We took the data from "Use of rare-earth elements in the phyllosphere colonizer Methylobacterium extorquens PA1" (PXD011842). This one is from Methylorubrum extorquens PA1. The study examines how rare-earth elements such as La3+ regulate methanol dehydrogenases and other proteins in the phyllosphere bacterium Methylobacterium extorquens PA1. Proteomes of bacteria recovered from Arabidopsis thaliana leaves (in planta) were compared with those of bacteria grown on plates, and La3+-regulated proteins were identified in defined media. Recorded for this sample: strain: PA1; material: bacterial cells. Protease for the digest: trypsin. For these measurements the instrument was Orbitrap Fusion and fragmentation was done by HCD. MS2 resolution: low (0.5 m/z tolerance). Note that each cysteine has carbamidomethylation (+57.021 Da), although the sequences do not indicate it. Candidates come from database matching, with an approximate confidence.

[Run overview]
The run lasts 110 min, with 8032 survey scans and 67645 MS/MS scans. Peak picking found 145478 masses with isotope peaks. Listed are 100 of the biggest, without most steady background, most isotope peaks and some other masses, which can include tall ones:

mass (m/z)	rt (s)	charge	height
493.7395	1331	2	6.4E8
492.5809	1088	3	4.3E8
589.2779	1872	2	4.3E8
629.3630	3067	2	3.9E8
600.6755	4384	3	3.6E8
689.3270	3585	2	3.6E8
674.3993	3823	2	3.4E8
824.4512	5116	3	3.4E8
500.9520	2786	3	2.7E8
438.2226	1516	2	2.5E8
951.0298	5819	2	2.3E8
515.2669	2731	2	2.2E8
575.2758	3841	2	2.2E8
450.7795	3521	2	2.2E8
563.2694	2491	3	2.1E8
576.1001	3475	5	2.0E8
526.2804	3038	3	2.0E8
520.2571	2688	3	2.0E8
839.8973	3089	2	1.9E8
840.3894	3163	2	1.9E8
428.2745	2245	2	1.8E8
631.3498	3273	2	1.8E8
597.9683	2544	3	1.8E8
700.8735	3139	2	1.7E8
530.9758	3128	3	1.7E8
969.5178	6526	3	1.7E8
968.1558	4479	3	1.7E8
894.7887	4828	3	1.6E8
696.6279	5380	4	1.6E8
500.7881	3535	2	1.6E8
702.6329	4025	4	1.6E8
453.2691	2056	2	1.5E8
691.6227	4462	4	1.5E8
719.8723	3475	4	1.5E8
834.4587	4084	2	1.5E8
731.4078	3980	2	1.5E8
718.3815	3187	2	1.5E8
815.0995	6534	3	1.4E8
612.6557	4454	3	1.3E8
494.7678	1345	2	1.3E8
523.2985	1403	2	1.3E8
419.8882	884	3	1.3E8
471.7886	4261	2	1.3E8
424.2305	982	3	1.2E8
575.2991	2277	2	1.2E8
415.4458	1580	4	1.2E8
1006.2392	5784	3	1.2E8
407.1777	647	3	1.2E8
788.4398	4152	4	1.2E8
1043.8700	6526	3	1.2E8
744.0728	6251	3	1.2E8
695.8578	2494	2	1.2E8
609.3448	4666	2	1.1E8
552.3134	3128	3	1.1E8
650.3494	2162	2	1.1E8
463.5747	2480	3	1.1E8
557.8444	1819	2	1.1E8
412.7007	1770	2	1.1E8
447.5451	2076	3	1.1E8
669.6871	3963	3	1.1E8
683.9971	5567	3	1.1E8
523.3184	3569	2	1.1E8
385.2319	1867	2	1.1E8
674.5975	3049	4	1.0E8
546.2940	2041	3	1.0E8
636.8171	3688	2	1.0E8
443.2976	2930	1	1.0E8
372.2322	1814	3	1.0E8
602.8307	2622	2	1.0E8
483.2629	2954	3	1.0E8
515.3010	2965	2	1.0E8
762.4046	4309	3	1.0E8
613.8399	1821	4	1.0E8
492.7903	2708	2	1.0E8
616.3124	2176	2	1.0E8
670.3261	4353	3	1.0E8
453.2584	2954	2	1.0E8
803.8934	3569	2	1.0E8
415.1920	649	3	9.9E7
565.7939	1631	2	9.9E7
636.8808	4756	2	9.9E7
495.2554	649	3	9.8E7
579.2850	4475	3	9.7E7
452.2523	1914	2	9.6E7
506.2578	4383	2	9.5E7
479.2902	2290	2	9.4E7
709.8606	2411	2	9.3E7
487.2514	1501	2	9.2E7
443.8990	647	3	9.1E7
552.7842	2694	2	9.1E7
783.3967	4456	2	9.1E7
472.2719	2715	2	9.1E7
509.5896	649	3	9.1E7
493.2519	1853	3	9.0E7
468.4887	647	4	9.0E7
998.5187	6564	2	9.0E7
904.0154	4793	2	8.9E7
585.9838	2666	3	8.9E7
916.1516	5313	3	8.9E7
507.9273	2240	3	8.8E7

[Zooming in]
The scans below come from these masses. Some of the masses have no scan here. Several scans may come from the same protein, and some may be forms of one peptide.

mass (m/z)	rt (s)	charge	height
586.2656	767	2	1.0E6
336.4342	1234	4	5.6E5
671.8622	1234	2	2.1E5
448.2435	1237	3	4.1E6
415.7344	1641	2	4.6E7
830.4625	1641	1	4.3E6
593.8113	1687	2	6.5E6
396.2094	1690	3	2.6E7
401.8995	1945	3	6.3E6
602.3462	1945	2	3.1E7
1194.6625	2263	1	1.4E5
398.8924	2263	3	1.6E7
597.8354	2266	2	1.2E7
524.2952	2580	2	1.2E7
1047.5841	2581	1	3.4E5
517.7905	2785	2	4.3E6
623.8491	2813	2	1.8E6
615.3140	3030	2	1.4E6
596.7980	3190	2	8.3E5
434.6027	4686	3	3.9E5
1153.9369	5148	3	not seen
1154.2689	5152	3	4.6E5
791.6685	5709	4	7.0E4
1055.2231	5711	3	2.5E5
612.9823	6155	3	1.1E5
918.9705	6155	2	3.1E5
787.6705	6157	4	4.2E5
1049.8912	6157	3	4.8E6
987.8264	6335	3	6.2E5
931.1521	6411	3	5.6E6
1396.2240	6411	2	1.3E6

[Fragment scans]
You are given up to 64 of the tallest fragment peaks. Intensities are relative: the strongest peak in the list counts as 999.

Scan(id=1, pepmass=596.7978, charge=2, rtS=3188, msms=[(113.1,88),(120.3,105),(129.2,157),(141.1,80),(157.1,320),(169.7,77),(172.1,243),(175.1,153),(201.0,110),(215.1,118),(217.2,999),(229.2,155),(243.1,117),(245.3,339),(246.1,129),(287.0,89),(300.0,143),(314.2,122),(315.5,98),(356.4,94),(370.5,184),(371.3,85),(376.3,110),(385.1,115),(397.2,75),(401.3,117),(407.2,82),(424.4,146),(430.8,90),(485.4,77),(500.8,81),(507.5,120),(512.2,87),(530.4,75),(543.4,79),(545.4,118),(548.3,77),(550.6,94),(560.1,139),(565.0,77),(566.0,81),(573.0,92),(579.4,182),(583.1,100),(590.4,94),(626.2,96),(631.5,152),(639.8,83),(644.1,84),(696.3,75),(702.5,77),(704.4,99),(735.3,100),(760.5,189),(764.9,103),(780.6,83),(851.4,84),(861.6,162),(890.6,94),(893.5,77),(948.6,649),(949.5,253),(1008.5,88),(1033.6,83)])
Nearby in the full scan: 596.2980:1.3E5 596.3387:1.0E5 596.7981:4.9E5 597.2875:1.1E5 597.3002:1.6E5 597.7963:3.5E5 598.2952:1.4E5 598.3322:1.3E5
Explained peaks:
175.1 y1+ +R
401.3 y3+ +IL
631.5 y5+ +DD
760.5 y6+ +E
861.6 y7+ +T
948.6 y8+ +S
245.3 b2+ +ML
157.1 y1-H2O+
217.2 a2+
949.5 y8+ M+1
Top candidate: MLSTEDDILR, probability 99%
Protein: XdhC family protein (KEC54_06030, A0A1P8QJM6, Methylorubrum extorquens)

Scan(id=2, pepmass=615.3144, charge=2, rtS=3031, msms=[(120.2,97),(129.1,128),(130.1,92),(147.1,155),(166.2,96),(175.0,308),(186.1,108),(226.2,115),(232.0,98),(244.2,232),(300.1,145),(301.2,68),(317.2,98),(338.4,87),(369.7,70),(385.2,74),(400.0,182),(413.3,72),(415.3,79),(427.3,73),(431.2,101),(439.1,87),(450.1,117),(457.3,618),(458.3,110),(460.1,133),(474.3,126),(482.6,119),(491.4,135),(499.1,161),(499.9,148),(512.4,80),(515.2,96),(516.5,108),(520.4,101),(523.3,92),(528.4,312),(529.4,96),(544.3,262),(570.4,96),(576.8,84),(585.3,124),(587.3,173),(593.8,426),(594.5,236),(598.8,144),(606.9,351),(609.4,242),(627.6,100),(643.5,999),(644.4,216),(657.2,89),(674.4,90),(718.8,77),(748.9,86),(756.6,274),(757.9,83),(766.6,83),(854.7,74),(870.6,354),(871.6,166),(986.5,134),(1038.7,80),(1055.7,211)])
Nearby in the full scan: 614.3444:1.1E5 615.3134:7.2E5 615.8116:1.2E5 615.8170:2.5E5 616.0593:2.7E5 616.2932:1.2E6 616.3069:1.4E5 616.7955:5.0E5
Explained peaks:
244.2 y2+ +PK
457.3 y4+ +GR
643.5 y5+ +W
756.6 y6+ +I
870.6 y7+ +N
1055.7 y9+ +GQ
528.4 y9++
175.0 b1+ +[+43.0058]-M
232.0 b2+ +G
474.3 b4+ +QN
587.3 b5+ +I
986.5 b8+ +WGR
129.1 y1-H2O+
226.2 y2-H2O+
1038.7 y9-NH3+
147.1 y1+ or a1+
458.3 y4+ M+1
644.4 y5+ M+1
871.6 y7+ M+1
Top candidate: [+43.0058]-MGQNIWGRPK, probability 90%
Protein: Small ribosomal subunit protein uS4 (rpsD, A9W966, Methylorubrum extorquens)

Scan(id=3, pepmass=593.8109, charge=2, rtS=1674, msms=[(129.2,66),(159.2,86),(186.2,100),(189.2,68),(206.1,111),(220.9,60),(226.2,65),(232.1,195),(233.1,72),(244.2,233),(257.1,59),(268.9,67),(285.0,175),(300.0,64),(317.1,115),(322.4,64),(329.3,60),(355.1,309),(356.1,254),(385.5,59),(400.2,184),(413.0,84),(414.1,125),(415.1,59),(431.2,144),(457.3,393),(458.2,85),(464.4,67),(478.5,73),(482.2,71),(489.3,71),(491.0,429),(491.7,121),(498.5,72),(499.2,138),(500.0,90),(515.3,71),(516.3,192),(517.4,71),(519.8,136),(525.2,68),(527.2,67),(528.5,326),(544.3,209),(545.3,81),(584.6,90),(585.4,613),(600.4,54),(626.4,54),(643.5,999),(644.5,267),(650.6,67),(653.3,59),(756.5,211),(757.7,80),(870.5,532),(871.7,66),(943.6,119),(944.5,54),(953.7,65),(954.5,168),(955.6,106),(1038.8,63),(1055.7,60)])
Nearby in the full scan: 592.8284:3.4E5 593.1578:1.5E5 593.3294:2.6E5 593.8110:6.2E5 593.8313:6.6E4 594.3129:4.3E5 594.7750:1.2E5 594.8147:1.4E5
Relative to scan 2, the neutral mass is about 43.01 Da lighter. The peaks in common include scan 2's y2+, y4+, y5+, y6+, y7+, y9+ and y9++. Moved by the same mass: scan 2's b2+ to 189.2, b4+ to 431.2, b5+ to 544.3, b8+ to 943.6.
Explained peaks:
244.2 y2+ +PK
400.2 y3+ +R
457.3 y4+ +G
643.5 y5+ +W
322.4 y5++
756.5 y6+ +I
870.5 y7+ +N
1055.7 y9+ +GQ
528.5 y9++
189.2 b2+ +MG
317.1 b3+ +Q
431.2 b4+ +N
544.3 b5+ +I
943.6 b8+ +WGR
129.2 y1-H2O+
226.2 y2-H2O+
626.4 y5-NH3+
414.1 b4-NH3+
527.2 b5-NH3+
516.3 a5+
159.2 immonium W
458.2 y4+ M+1
545.3 b5+ M+1
644.5 y5+ M+1
757.7 y6+ M+1
871.7 y7+ M+1
944.5 b8+ M+1
Top candidate: MGQNIWGRPK, probability 99%
Protein: Small ribosomal subunit protein uS4 (rpsD, A9W966, Methylorubrum extorquens)

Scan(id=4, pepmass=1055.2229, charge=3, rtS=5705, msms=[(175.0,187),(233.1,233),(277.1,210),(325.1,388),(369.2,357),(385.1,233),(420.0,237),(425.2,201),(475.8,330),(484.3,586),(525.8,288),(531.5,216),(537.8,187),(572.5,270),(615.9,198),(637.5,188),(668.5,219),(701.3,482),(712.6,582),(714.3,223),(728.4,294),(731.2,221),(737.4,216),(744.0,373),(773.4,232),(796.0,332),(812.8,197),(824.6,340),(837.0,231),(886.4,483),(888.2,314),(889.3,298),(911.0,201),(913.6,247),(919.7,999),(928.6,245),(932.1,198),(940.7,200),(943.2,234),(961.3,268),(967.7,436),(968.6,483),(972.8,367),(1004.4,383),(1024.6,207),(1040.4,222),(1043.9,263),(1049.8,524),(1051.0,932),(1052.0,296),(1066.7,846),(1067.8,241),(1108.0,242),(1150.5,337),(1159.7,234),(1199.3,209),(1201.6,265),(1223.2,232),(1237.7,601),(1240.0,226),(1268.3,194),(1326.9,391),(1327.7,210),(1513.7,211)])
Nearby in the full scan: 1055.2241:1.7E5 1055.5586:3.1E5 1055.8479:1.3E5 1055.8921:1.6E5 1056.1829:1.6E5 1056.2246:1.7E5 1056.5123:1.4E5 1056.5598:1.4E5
Explained peaks:
175.0 y1+ +R
425.2 y3+ +YS
572.5 y4+ +F
701.3 y5+ +E
913.6 y7+ +VI
1237.7 y10+ +PNL
1513.7 y12+ +M[+15.9949]E
919.7 y15++ +PVQ
1049.8 y17++ +PY
737.4 b7+
369.2 b7++
420.0 b8++ +T
967.7 b9+ +E
484.3 b9++
1066.7 b10+ +V
1326.9 b12+ +PY
712.6 b13++ +P
1223.2 b22-H2O++
1067.8 b10+ M+1
1327.7 b12+ M+1
Top candidate: VTRIPGLTEVPYPVQM[+15.9949]EPNLVIEFYSR, probability 99%
Protein: Small ribosomal subunit protein uS4 (rpsD, A9W966, Methylorubrum extorquens)

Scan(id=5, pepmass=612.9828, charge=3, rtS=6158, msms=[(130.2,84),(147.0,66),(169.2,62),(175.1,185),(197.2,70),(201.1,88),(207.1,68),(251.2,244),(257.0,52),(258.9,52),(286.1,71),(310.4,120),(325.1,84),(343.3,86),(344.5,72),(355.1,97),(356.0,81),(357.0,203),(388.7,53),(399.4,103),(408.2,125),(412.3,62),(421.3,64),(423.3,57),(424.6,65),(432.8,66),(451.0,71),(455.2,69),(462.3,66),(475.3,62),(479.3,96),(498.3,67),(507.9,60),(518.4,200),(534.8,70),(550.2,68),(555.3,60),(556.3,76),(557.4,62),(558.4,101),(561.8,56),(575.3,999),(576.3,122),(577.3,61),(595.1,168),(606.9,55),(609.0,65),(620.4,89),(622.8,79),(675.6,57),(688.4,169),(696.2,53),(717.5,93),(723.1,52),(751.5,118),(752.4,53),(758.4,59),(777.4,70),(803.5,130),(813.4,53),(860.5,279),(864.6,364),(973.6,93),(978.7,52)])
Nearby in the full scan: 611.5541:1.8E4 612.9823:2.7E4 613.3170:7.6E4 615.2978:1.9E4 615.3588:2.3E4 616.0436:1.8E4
Explained peaks:
175.1 y1+ +R
518.4 y5+
575.3 y6+ +G
688.4 y7+ +I
803.5 y8+ +D
860.5 y9+ +G
973.6 y10+ +I
408.2 b3+ +MFE
555.3 b4+ +F
751.5 b6+ +PV
864.6 b7+ +L
622.8 b11-H2O++
251.2 a2+
576.3 y6+ M+1
752.4 b6+ M+1
Top candidate: MFEFPVLIGDIGGTNAR, probability 99%
Protein: Glucokinase (KEC54_25330, A0AAX3WE28, Methylorubrum extorquens)

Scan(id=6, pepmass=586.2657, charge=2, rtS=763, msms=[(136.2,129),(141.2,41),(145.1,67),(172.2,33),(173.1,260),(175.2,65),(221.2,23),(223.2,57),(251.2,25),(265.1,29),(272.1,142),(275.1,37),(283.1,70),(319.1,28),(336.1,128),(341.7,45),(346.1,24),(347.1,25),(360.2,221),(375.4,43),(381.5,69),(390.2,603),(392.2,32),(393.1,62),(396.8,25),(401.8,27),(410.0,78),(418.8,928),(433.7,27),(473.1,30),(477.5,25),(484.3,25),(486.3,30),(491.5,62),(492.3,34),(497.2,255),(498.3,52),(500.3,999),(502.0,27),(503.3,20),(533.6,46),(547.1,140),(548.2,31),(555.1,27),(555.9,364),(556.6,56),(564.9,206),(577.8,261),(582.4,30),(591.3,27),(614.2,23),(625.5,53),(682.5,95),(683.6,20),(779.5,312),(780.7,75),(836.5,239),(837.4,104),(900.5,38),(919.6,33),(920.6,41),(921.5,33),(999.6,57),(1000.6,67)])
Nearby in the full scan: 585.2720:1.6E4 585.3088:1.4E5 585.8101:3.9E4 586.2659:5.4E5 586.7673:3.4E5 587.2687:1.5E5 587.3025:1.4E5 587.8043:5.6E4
Explained peaks:
175.2 y1+ +R
360.2 y3+ +GQ
497.2 y4+ +H
625.5 y5+ +Q
682.5 y6+ +G
779.5 y7+ +P
390.2 y7++
836.5 y8+ +G
418.8 y8++
999.6 y9+ +Y
500.3 y9++
173.1 b1+ +[+43.0058]-E
336.1 b2+ +Y
393.1 b3+ +G
547.1 b5+ +PG
145.1 a1+
136.2 immonium Y
498.3 y4+ M+1
548.2 b5+ M+1
683.6 y6+ M+1
780.7 y7+ M+1
837.4 y8+ M+1
Top candidate: [+43.0058]-EYGPGQHGQR, probability 85%
Protein: Small ribosomal subunit protein uS4 (rpsD, A9W966, Methylorubrum extorquens)

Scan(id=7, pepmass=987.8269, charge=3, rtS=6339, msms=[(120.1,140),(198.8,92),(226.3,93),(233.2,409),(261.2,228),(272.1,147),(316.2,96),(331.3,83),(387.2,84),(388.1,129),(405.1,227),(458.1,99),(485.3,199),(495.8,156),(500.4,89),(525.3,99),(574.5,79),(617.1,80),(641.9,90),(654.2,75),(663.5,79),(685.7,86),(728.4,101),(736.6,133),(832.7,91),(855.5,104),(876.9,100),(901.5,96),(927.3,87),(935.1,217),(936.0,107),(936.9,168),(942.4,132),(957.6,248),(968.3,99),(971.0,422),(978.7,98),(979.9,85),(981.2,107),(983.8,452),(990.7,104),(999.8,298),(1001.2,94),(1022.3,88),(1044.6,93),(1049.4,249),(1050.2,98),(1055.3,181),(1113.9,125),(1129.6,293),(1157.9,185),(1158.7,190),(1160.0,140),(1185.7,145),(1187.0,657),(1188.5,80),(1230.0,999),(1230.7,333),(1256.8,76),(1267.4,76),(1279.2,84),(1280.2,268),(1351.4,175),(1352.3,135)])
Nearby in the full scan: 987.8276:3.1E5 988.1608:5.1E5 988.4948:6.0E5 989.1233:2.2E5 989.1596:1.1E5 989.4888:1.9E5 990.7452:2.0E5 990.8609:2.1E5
Explained peaks:
272.1 y2+ +PR
485.3 y4+ +GR
935.1 y17++
999.8 y18++ +E
1049.4 y19++ +V
1157.9 y21++ +GC
1279.2 y24++ +VSG
1351.4 y26++ +GS
261.2 b2+ +FL
405.1 b4+ +GS
1267.4 b25++
387.2 b4-H2O+
233.2 a2+
1230.0 y23++ or b24-H2O++
120.1 immonium F
Top candidate: FLGSVSGGCVEGEVITEALDVIEDGRPR, probability 90%
Protein: XdhC family protein (KEC54_06030, A0A1P8QJM6, Methylorubrum extorquens)

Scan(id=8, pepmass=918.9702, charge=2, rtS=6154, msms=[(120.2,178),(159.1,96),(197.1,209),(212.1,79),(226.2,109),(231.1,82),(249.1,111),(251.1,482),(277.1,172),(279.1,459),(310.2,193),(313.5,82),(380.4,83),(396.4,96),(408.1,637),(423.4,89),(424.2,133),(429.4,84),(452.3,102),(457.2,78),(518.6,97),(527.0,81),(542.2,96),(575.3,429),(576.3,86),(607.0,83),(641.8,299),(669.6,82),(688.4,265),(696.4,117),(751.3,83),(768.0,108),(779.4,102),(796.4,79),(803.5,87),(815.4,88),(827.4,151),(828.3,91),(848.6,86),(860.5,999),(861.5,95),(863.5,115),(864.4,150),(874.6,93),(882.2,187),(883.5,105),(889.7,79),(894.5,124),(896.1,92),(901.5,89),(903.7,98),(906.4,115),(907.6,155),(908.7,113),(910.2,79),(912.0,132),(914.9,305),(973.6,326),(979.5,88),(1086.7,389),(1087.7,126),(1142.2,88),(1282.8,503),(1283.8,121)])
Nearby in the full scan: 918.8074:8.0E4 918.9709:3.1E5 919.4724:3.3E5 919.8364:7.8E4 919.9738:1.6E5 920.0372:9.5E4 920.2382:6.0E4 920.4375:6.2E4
The same neutral mass as scan 5, at another charge and at about the same time. The peaks in common include scan 5's b3+, b6+, b7+, y6+, y7+, y8+, y9+ and y10+.
Explained peaks:
575.3 y6+
688.4 y7+ +I
803.5 y8+ +D
860.5 y9+ +G
973.6 y10+ +I
1086.7 y11+ +L
1282.8 y13+ +PV
641.8 y13++
279.1 b2+ +MF
408.1 b3+ +E
751.3 b6+ +FPV
864.4 b7+ +L
251.1 a2+
380.4 a3+
910.2 parent-H2O++
120.2 immonium F
576.3 y6+ M+1
861.5 y9+ M+1
1087.7 y11+ M+1
1283.8 y13+ M+1
Top candidate: MFEFPVLIGDIGGTNAR, probability 99%
Protein: Glucokinase (KEC54_25330, A0AAX3WE28, Methylorubrum extorquens)

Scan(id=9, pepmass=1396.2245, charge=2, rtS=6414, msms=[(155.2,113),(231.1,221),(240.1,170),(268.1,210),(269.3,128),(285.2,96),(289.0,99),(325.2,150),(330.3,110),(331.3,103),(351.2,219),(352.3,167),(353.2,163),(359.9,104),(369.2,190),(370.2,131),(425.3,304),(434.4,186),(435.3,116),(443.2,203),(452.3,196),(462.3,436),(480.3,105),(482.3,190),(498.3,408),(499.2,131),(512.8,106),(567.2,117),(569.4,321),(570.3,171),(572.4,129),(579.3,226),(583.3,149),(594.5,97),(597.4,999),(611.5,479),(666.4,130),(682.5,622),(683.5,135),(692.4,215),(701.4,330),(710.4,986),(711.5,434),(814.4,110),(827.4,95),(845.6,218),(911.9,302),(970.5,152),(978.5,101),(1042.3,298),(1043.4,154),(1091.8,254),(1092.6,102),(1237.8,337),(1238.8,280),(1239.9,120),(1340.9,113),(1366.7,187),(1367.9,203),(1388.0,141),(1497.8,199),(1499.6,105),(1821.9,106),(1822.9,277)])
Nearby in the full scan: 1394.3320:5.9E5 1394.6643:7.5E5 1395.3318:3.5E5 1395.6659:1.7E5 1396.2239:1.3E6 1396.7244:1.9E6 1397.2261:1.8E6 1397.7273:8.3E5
Against scan 4, the neutral mass is about 372.21 Da lighter. Recurring here: that scan's y3+, y4+, y5+ and y10+.
Explained peaks:
425.3 y3+ +YSR
572.4 y4+ +F
701.4 y5+ +E
814.4 y6+ +I
1237.8 y10+
1366.7 y11+ +E
1497.8 y12+ +M
1821.9 y15+ +PVQ
911.9 y15++
268.1 b3+ +IPG
482.3 b5+ +LT
611.5 b6+ +E
710.4 b7+ +V
970.5 b9+ +PY
692.4 b7-H2O+
240.1 a3+
583.3 a6+
682.5 a7+
711.5 b7+ M+1
1238.8 y10+ M+1
Top candidate: IPGLTEVPYPVQMEPNLVIEFYSR, probability 99%
Protein: Small ribosomal subunit protein uS4 (rpsD, A9W966, Methylorubrum extorquens)

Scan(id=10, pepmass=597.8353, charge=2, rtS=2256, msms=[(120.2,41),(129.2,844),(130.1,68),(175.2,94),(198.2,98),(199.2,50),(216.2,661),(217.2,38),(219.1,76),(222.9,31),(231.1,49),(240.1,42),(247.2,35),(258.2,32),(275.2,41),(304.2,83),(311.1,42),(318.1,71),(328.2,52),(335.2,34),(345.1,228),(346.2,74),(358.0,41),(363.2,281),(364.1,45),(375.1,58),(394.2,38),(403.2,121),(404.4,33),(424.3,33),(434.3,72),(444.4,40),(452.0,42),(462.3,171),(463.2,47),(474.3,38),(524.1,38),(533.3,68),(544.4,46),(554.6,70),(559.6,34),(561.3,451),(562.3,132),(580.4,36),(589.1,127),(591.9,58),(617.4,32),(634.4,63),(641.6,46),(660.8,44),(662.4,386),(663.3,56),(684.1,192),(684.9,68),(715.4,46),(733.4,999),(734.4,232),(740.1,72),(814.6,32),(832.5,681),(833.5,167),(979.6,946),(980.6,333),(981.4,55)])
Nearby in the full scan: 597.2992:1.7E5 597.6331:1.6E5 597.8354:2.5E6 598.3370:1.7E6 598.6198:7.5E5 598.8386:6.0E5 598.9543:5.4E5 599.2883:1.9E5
Explained peaks:
175.2 y1+ +R
561.3 y5+
662.4 y6+ +T
733.4 y7+ +A
832.5 y8+ +V
979.6 y9+ +F
216.2 b2+ +SK
363.2 b3+ +F
462.3 b4+ +V
533.3 b5+ +A
634.4 b6+ +T
544.4 y5-NH3+
715.4 y7-H2O+
198.2 b2-H2O+
345.1 b3-H2O+
444.4 b4-H2O+
617.4 b6-NH3+
335.2 a3+
434.3 a4+
589.1 parent-H2O++
120.2 immonium F
364.1 b3+ M+1
463.2 b4+ M+1
562.3 y5+ M+1
663.3 y6+ M+1
734.4 y7+ M+1
833.5 y8+ M+1
980.6 y9+ M+1
Top candidate: SKFVATPFAAR, probability 99%
Protein: Small ribosomal subunit protein uS4 (rpsD, A9W966, Methylorubrum extorquens)

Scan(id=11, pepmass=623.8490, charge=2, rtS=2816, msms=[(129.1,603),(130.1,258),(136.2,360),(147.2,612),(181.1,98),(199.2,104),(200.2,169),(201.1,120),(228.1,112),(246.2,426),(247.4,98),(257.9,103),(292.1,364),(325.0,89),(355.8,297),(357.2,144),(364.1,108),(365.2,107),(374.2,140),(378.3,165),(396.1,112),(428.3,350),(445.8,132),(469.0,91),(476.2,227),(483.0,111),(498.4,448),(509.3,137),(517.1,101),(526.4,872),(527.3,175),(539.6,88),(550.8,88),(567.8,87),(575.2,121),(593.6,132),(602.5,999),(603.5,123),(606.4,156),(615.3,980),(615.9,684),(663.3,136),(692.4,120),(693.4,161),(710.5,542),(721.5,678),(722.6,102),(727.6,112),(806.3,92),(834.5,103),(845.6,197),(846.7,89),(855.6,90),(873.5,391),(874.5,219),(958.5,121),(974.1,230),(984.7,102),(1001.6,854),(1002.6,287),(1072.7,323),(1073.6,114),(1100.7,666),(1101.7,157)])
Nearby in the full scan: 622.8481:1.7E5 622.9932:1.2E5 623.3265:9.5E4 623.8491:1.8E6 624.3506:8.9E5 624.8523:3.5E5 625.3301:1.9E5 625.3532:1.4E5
Explained peaks:
147.2 y1+ +K
246.2 y2+ +V
374.2 y3+ +Q
721.5 y6+ +PSY
834.5 y7+ +I
200.2 b1+ +[+43.0058]-R
526.4 b4+ +VNI
710.5 b6+ +PS
873.5 b7+ +Y
1001.6 b8+ +Q
1100.7 b9+ +V
129.1 y1-H2O+
509.3 b4-NH3+
693.4 b6-NH3+
855.6 b7-H2O+
498.4 a4+
845.6 a7+
606.4 b5-NH3+ or y5-H2O+
615.3 parent-H2O++
136.2 immonium Y
527.3 b4+ M+1
722.6 y6+ M+1
874.5 b7+ M+1
1002.6 b8+ M+1
1101.7 b9+ M+1
Top candidate: [+43.0058]-RVNIPSYQVK, probability 80%
Protein: Small ribosomal subunit protein uS4 (rpsD, A9W966, Methylorubrum extorquens), if the peptide is right

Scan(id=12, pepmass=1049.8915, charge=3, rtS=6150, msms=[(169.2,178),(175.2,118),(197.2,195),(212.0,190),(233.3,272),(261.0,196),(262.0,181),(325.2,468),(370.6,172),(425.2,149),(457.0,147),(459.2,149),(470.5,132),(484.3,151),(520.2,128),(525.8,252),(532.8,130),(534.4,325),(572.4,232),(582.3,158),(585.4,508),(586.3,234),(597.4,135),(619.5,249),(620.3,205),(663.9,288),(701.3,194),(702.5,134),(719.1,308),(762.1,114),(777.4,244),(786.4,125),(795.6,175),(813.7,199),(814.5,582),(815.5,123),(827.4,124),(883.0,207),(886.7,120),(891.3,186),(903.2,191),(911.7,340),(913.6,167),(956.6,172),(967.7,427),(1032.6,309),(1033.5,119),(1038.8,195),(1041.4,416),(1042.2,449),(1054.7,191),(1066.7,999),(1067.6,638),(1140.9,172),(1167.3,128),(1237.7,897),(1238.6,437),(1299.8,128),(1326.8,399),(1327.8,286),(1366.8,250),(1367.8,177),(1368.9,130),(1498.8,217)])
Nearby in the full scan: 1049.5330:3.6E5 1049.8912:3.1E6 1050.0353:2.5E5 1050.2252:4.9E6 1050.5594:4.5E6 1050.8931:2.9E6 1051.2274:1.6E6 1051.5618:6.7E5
Against scan 4, this peptide measures about 15.99 Da lighter. The peaks in common include that scan's b10+, b12+, y1+, y3+, y4+, y5+, y7+ and y10+. Shifted by that mass, divided by the ion's charge: that scan's y15++ to 911.7, y17++ to 1041.4.
Explained peaks:
175.2 y1+ +R
425.2 y3+ +YS
572.4 y4+ +F
701.3 y5+ +E
814.5 y6+ +I
913.6 y7+ +V
1237.7 y10+ +PNL
619.5 y10++
1366.8 y11+ +E
813.7 y13++ +QM
911.7 y15++ +PV
1041.4 y17++ +PY
470.5 b4+
967.7 b9+
484.3 b9++
1066.7 b10+ +V
1326.8 b12+ +PY
663.9 b12++
762.1 b14++ +PV
1032.6 y17-H2O++
815.5 y6+ M+1
1067.6 b10+ M+1
1238.6 y10+ M+1
1327.8 b12+ M+1
1367.8 y11+ M+1
Top candidate: VTRIPGLTEVPYPVQMEPNLVIEFYSR, probability 99%
Protein: Small ribosomal subunit protein uS4 (rpsD, A9W966, Methylorubrum extorquens)

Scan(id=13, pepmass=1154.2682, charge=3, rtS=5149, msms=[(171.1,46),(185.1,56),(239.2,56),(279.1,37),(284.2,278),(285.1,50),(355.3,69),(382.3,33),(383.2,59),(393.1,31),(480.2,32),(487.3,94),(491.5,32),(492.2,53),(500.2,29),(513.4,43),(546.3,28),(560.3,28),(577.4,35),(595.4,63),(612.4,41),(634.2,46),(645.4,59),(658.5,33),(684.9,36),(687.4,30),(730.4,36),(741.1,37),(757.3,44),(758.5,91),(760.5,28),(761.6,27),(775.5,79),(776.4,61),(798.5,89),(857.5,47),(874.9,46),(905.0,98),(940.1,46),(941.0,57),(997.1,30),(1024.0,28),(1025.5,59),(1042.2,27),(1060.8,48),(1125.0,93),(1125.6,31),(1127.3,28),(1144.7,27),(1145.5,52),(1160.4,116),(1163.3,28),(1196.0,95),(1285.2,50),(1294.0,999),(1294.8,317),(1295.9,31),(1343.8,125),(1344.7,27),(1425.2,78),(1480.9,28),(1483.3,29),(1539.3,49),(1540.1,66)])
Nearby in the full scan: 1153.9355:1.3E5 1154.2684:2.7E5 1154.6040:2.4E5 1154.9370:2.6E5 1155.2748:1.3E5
Explained peaks: -
Top candidate: no peptide assigned

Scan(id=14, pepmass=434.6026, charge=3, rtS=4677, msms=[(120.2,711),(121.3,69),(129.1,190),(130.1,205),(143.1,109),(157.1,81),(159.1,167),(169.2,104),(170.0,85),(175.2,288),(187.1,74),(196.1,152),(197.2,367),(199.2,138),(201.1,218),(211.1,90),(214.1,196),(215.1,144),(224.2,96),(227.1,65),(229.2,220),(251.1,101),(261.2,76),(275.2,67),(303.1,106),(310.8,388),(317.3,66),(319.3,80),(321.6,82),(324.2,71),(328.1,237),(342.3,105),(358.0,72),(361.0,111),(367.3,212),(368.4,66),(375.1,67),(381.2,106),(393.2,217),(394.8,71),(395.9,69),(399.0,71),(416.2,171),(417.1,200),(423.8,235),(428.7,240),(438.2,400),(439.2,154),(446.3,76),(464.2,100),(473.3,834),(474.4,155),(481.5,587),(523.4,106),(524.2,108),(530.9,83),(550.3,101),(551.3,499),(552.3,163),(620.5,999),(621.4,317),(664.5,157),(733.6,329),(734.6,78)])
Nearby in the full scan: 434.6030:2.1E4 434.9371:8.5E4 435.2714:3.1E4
Explained peaks:
175.2 y1+ +R
303.1 y2+ +K
416.2 y3+ +L
473.3 y4+ +G
620.5 y5+ +F
310.8 y5++
733.6 y6+ +L
367.3 y6++
423.8 y7++ +L
481.5 y8++ +D
530.9 y9++ +V
157.1 y1-H2O+
224.2 b2-H2O+
324.2 b3-NH3+
438.2 b4-H2O+
428.7 parent-H2O+++
120.2 immonium F
439.2 b4-H2O+ M+1
474.4 y4+ M+1
621.4 y5+ M+1
734.6 y6+ M+1
Top candidate: QIVDLLFGLKR, probability 99%
Protein: Putative ABC transporter, ATPase (TK0001_1484, A0A1P8QPS1, Methylorubrum extorquens)

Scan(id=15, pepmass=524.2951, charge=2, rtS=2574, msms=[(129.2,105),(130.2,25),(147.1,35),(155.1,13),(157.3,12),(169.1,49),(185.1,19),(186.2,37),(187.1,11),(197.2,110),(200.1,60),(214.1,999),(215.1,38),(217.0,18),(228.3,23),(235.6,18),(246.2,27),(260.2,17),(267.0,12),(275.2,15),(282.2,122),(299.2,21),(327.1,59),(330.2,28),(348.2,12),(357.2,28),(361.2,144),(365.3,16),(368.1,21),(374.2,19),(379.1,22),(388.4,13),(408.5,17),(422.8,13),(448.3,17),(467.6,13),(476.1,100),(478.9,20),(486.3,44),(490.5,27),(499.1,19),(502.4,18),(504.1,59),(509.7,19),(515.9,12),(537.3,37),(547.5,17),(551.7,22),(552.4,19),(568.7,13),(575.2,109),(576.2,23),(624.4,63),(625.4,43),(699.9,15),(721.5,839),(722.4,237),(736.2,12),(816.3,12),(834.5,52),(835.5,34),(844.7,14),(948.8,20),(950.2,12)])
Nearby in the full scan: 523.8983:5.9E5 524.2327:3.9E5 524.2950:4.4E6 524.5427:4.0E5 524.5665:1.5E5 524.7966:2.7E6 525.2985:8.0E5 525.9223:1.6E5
Explained peaks:
147.1 y1+ +K
246.2 y2+ +V
537.3 y4+ +YQ
624.4 y5+ +S
721.5 y6+ +P
361.2 y6++
834.5 y7+ +I
214.1 b2+ +VN
327.1 b3+ +I
129.2 y1-H2O+
228.3 y2-H2O+
357.2 y3-NH3+
197.2 b2-NH3+
186.2 a2+
299.2 a3+
722.4 y6+ M+1
835.5 y7+ M+1
Top candidate: VNIPSYQVK, probability 99%
Protein: Small ribosomal subunit protein uS4 (rpsD, A9W966, Methylorubrum extorquens)

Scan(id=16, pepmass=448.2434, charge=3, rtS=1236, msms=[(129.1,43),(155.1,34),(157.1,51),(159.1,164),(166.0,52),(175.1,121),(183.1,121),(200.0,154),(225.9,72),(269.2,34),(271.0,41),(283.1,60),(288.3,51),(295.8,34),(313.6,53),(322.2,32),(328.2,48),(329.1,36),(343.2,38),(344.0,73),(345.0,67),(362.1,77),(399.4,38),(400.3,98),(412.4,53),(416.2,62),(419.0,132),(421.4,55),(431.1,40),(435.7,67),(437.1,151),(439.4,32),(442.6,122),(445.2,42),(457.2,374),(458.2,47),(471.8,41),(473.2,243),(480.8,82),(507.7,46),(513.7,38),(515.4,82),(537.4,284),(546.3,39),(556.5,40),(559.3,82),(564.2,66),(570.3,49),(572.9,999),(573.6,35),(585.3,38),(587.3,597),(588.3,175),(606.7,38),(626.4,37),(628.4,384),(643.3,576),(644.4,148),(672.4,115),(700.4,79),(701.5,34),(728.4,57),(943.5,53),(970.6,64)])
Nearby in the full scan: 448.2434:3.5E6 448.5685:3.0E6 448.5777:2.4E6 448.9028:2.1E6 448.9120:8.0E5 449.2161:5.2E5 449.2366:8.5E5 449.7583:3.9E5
Relative to scan 3, the neutral mass is about 156.10 Da heavier. Shared peaks include that scan's y3+, y4+, y5+ and y5++. Moved by the same mass: that scan's b3+ to 473.2 (b4+ here), b4+ to 587.3 (b5+ here), b5+ to 700.4 (b6+ here).
Explained peaks:
400.3 y3+ +RPK
457.2 y4+ +G
643.3 y5+ +W
322.2 y5++
473.2 b4+
587.3 b5+ +N
700.4 b6+ +I
943.5 b8+ +WG
328.2 b3-NH3+
445.2 a4+
672.4 a6+
442.6 parent-H2O+++
159.1 immonium W
458.2 y4+ M+1
588.3 b5+ M+1
644.4 y5+ M+1
701.5 b6+ M+1
Top candidate: RMGQNIWGRPK, probability 99%
Protein: Small ribosomal subunit protein uS4 (rpsD, A9W966, Methylorubrum extorquens)

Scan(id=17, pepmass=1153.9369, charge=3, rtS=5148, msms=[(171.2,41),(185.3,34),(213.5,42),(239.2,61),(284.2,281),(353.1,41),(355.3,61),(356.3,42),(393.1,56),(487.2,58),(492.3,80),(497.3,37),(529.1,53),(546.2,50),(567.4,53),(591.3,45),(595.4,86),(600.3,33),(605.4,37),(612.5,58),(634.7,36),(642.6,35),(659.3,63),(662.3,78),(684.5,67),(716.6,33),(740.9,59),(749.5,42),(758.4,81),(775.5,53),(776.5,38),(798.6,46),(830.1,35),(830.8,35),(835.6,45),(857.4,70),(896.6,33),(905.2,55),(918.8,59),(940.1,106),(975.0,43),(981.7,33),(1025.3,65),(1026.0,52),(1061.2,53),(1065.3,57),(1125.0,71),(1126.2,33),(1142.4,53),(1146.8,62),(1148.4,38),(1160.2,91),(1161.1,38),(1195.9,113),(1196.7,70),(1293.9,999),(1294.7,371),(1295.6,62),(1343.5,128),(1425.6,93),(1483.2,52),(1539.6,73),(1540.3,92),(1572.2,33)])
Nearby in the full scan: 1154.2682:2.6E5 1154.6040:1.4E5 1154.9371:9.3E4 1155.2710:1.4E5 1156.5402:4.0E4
Explained peaks:
487.2 y5+
659.3 y7+ +GD
684.5 y14++
740.9 y15++ +L
940.1 y19++
1025.3 y21++ +GI
1160.2 y25++
1195.9 y26++ +A
1293.9 y28++ +PV
1343.5 y29++ +V
171.2 b2+ +VA
284.2 b3+ +L
497.3 b5+ +VN
775.5 b7+ +DY
595.4 b6-NH3+
758.4 b7-NH3+
Top candidate: VALVNDYVPVAAGAAGIAPDDLTPIGPSRGDASGPR, probability 99%
Protein: Glucokinase (KEC54_25330, A0AAX3WE28, Methylorubrum extorquens)

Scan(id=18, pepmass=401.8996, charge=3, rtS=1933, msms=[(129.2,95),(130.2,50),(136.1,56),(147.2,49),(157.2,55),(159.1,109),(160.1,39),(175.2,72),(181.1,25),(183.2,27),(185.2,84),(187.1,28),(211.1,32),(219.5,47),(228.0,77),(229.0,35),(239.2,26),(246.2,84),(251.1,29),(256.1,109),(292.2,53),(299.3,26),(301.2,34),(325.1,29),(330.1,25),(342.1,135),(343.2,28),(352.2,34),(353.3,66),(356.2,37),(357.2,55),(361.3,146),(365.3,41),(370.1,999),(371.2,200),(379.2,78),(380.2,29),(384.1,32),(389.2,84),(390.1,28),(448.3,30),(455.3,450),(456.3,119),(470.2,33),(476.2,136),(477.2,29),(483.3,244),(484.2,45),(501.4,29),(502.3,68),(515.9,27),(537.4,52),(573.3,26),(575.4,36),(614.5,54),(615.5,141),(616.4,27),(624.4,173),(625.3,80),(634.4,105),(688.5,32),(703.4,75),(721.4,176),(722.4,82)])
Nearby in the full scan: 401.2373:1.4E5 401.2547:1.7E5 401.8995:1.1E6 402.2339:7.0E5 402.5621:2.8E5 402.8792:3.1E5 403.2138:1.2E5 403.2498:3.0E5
Relative to scan 15, the neutral mass is about 156.10 Da heavier. Shared peaks include scan 15's y1+, y2+, y4+, y5+, y6+ and y6++. Moved by the same mass: scan 15's b2+ to 370.1 (b3+ here), b3+ to 483.3 (b4+ here).
Explained peaks:
147.2 y1+ +K
246.2 y2+ +V
537.4 y4+ +YQ
624.4 y5+ +S
721.4 y6+ +P
361.3 y6++
256.1 b2+ +RV
370.1 b3+ +N
483.3 b4+ +I
356.2 y3-H2O+
357.2 y3-NH3+
239.2 b2-NH3+
342.1 a3+
455.3 a4+
136.1 immonium Y
371.2 b3+ M+1
484.2 b4+ M+1
625.3 y5+ M+1
722.4 y6+ M+1
Top candidate: RVNIPSYQVK, probability 99%
Protein: Small ribosomal subunit protein uS4 (rpsD, A9W966, Methylorubrum extorquens)

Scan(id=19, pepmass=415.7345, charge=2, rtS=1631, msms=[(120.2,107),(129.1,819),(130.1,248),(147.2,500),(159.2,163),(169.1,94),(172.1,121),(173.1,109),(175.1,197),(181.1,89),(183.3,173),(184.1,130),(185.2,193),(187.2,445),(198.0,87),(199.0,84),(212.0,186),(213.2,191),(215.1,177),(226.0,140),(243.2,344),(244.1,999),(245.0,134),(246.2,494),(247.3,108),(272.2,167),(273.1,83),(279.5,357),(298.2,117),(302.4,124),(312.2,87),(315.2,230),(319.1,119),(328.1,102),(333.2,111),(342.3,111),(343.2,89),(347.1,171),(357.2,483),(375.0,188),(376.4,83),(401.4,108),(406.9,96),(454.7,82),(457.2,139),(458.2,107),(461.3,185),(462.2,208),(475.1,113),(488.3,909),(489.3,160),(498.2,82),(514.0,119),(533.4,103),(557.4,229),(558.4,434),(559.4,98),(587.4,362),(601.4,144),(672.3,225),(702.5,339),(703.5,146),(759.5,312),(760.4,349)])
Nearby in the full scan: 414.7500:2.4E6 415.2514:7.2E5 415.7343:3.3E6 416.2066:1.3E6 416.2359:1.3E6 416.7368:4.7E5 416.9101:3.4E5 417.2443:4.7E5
Explained peaks:
147.2 y1+ +K
246.2 y2+ +V
488.3 y4+ +IE
587.4 y5+ +V
702.5 y6+ +D
759.5 y7+ +G
129.1 b2+ +AG
244.1 b3+ +D
226.0 b3-H2O+
406.9 parent-H2O++
489.3 y4+ M+1
703.5 y6+ M+1
Top candidate: AGDVIEVK, probability 99%
Protein: Small ribosomal subunit protein uS4 (rpsD, A9W966, Methylorubrum extorquens)

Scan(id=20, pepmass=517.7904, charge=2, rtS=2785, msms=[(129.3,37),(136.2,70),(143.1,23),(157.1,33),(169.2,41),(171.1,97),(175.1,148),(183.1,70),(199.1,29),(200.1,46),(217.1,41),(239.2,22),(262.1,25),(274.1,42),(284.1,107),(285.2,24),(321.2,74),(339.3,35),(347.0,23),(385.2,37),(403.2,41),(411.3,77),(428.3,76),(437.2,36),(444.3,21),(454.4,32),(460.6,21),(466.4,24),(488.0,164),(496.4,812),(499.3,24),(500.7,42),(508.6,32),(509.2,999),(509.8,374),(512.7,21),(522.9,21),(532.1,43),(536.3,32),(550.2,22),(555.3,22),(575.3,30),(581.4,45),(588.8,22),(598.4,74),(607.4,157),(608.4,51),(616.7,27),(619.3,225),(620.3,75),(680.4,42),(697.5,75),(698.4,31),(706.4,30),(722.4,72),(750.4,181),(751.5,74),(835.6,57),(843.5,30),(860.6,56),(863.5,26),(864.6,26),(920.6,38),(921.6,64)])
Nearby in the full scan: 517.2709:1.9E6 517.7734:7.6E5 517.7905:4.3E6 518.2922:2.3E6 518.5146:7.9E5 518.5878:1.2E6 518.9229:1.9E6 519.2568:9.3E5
Explained peaks:
175.1 y1+ +R
536.3 y4+ +VVY
607.4 y5+ +A
722.4 y6+ +D
835.6 y7+ +L
200.1 b1+ +[+43.0058]-R
428.3 b3+ +LD
499.3 b4+ +A
598.4 b5+ +V
697.5 b6+ +V
860.6 b7+ +Y
321.2 y2-NH3+
411.3 b3-NH3+
581.4 b5-NH3+
680.4 b6-NH3+
843.5 b7-NH3+
509.2 parent-H2O++
136.2 immonium Y
608.4 y5+ M+1
698.4 b6+ M+1
Top candidate: [+43.0058]-RLDAVVYR, probability 75%
Protein: Small ribosomal subunit protein uS4 (rpsD, A9W966, Methylorubrum extorquens), if the peptide is right

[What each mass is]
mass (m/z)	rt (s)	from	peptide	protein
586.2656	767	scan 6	[+43.0058]-EYGPGQHGQR	rpsD
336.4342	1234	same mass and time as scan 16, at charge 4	RMGQNIWGRPK	rpsD
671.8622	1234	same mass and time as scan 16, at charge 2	RMGQNIWGRPK	rpsD
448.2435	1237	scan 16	RMGQNIWGRPK	rpsD
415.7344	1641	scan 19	AGDVIEVK	rpsD
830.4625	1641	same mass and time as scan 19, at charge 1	AGDVIEVK	rpsD
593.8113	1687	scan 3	MGQNIWGRPK	rpsD
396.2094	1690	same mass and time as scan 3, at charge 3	MGQNIWGRPK	rpsD
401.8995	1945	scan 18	RVNIPSYQVK	rpsD
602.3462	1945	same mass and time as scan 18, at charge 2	RVNIPSYQVK	rpsD
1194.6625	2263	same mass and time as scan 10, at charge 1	SKFVATPFAAR	rpsD
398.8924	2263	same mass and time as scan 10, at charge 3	SKFVATPFAAR	rpsD
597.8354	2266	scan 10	SKFVATPFAAR	rpsD
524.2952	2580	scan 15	VNIPSYQVK	rpsD
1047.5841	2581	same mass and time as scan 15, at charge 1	VNIPSYQVK	rpsD
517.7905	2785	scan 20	[+43.0058]-RLDAVVYR (uncertain)	rpsD, if the peptide is right
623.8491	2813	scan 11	[+43.0058]-RVNIPSYQVK (uncertain)	rpsD, if the peptide is right
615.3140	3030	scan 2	[+43.0058]-MGQNIWGRPK	rpsD
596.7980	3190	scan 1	MLSTEDDILR	XdhC family protein (A0A1P8QJM6)
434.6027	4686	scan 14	QIVDLLFGLKR	Putative ABC transporter, ATPase (A0A1P8QPS1)
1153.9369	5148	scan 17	VALVNDYVPVAAGAAGIAPDDLTPIGPSRGDASGPR	Glucokinase (A0AAX3WE28)
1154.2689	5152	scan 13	not assigned	-
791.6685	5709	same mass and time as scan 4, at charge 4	VTRIPGLTEVPYPVQM[+15.9949]EPNLVIEFYSR	rpsD
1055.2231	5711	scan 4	VTRIPGLTEVPYPVQM[+15.9949]EPNLVIEFYSR	rpsD
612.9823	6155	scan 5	MFEFPVLIGDIGGTNAR	Glucokinase (A0AAX3WE28)
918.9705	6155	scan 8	MFEFPVLIGDIGGTNAR	Glucokinase (A0AAX3WE28)
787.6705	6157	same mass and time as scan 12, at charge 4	VTRIPGLTEVPYPVQMEPNLVIEFYSR	rpsD
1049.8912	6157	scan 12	VTRIPGLTEVPYPVQMEPNLVIEFYSR	rpsD
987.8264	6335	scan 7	FLGSVSGGCVEGEVITEALDVIEDGRPR	XdhC family protein (A0A1P8QJM6)
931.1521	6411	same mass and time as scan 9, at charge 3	IPGLTEVPYPVQMEPNLVIEFYSR	rpsD
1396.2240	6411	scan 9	IPGLTEVPYPVQMEPNLVIEFYSR	rpsD

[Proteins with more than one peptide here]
- Scans 1 and 7: 2 peptides of XdhC family protein (KEC54_06030, A0A1P8QJM6, Methylorubrum extorquens). These scans cover residues 1-10 and 50-77 of its 107 residues.
- Scans 2, 3, 4, 6, 9, 10, 12, 15, 16, 18 and 19: 9 peptides of Small ribosomal subunit protein uS4 (rpsD, A9W966, Methylorubrum extorquens). These scans cover residues 14-24, 31-40, 103-113, 127-144 and 179-205 of its 205 residues. Scans 11 and 20 may belong here too.
- Scans 5, 8 and 17: 2 peptides of Glucokinase (KEC54_25330, A0AAX3WE28, Methylorubrum extorquens). These scans cover residues 1-17 and 97-132 of its 333 residues.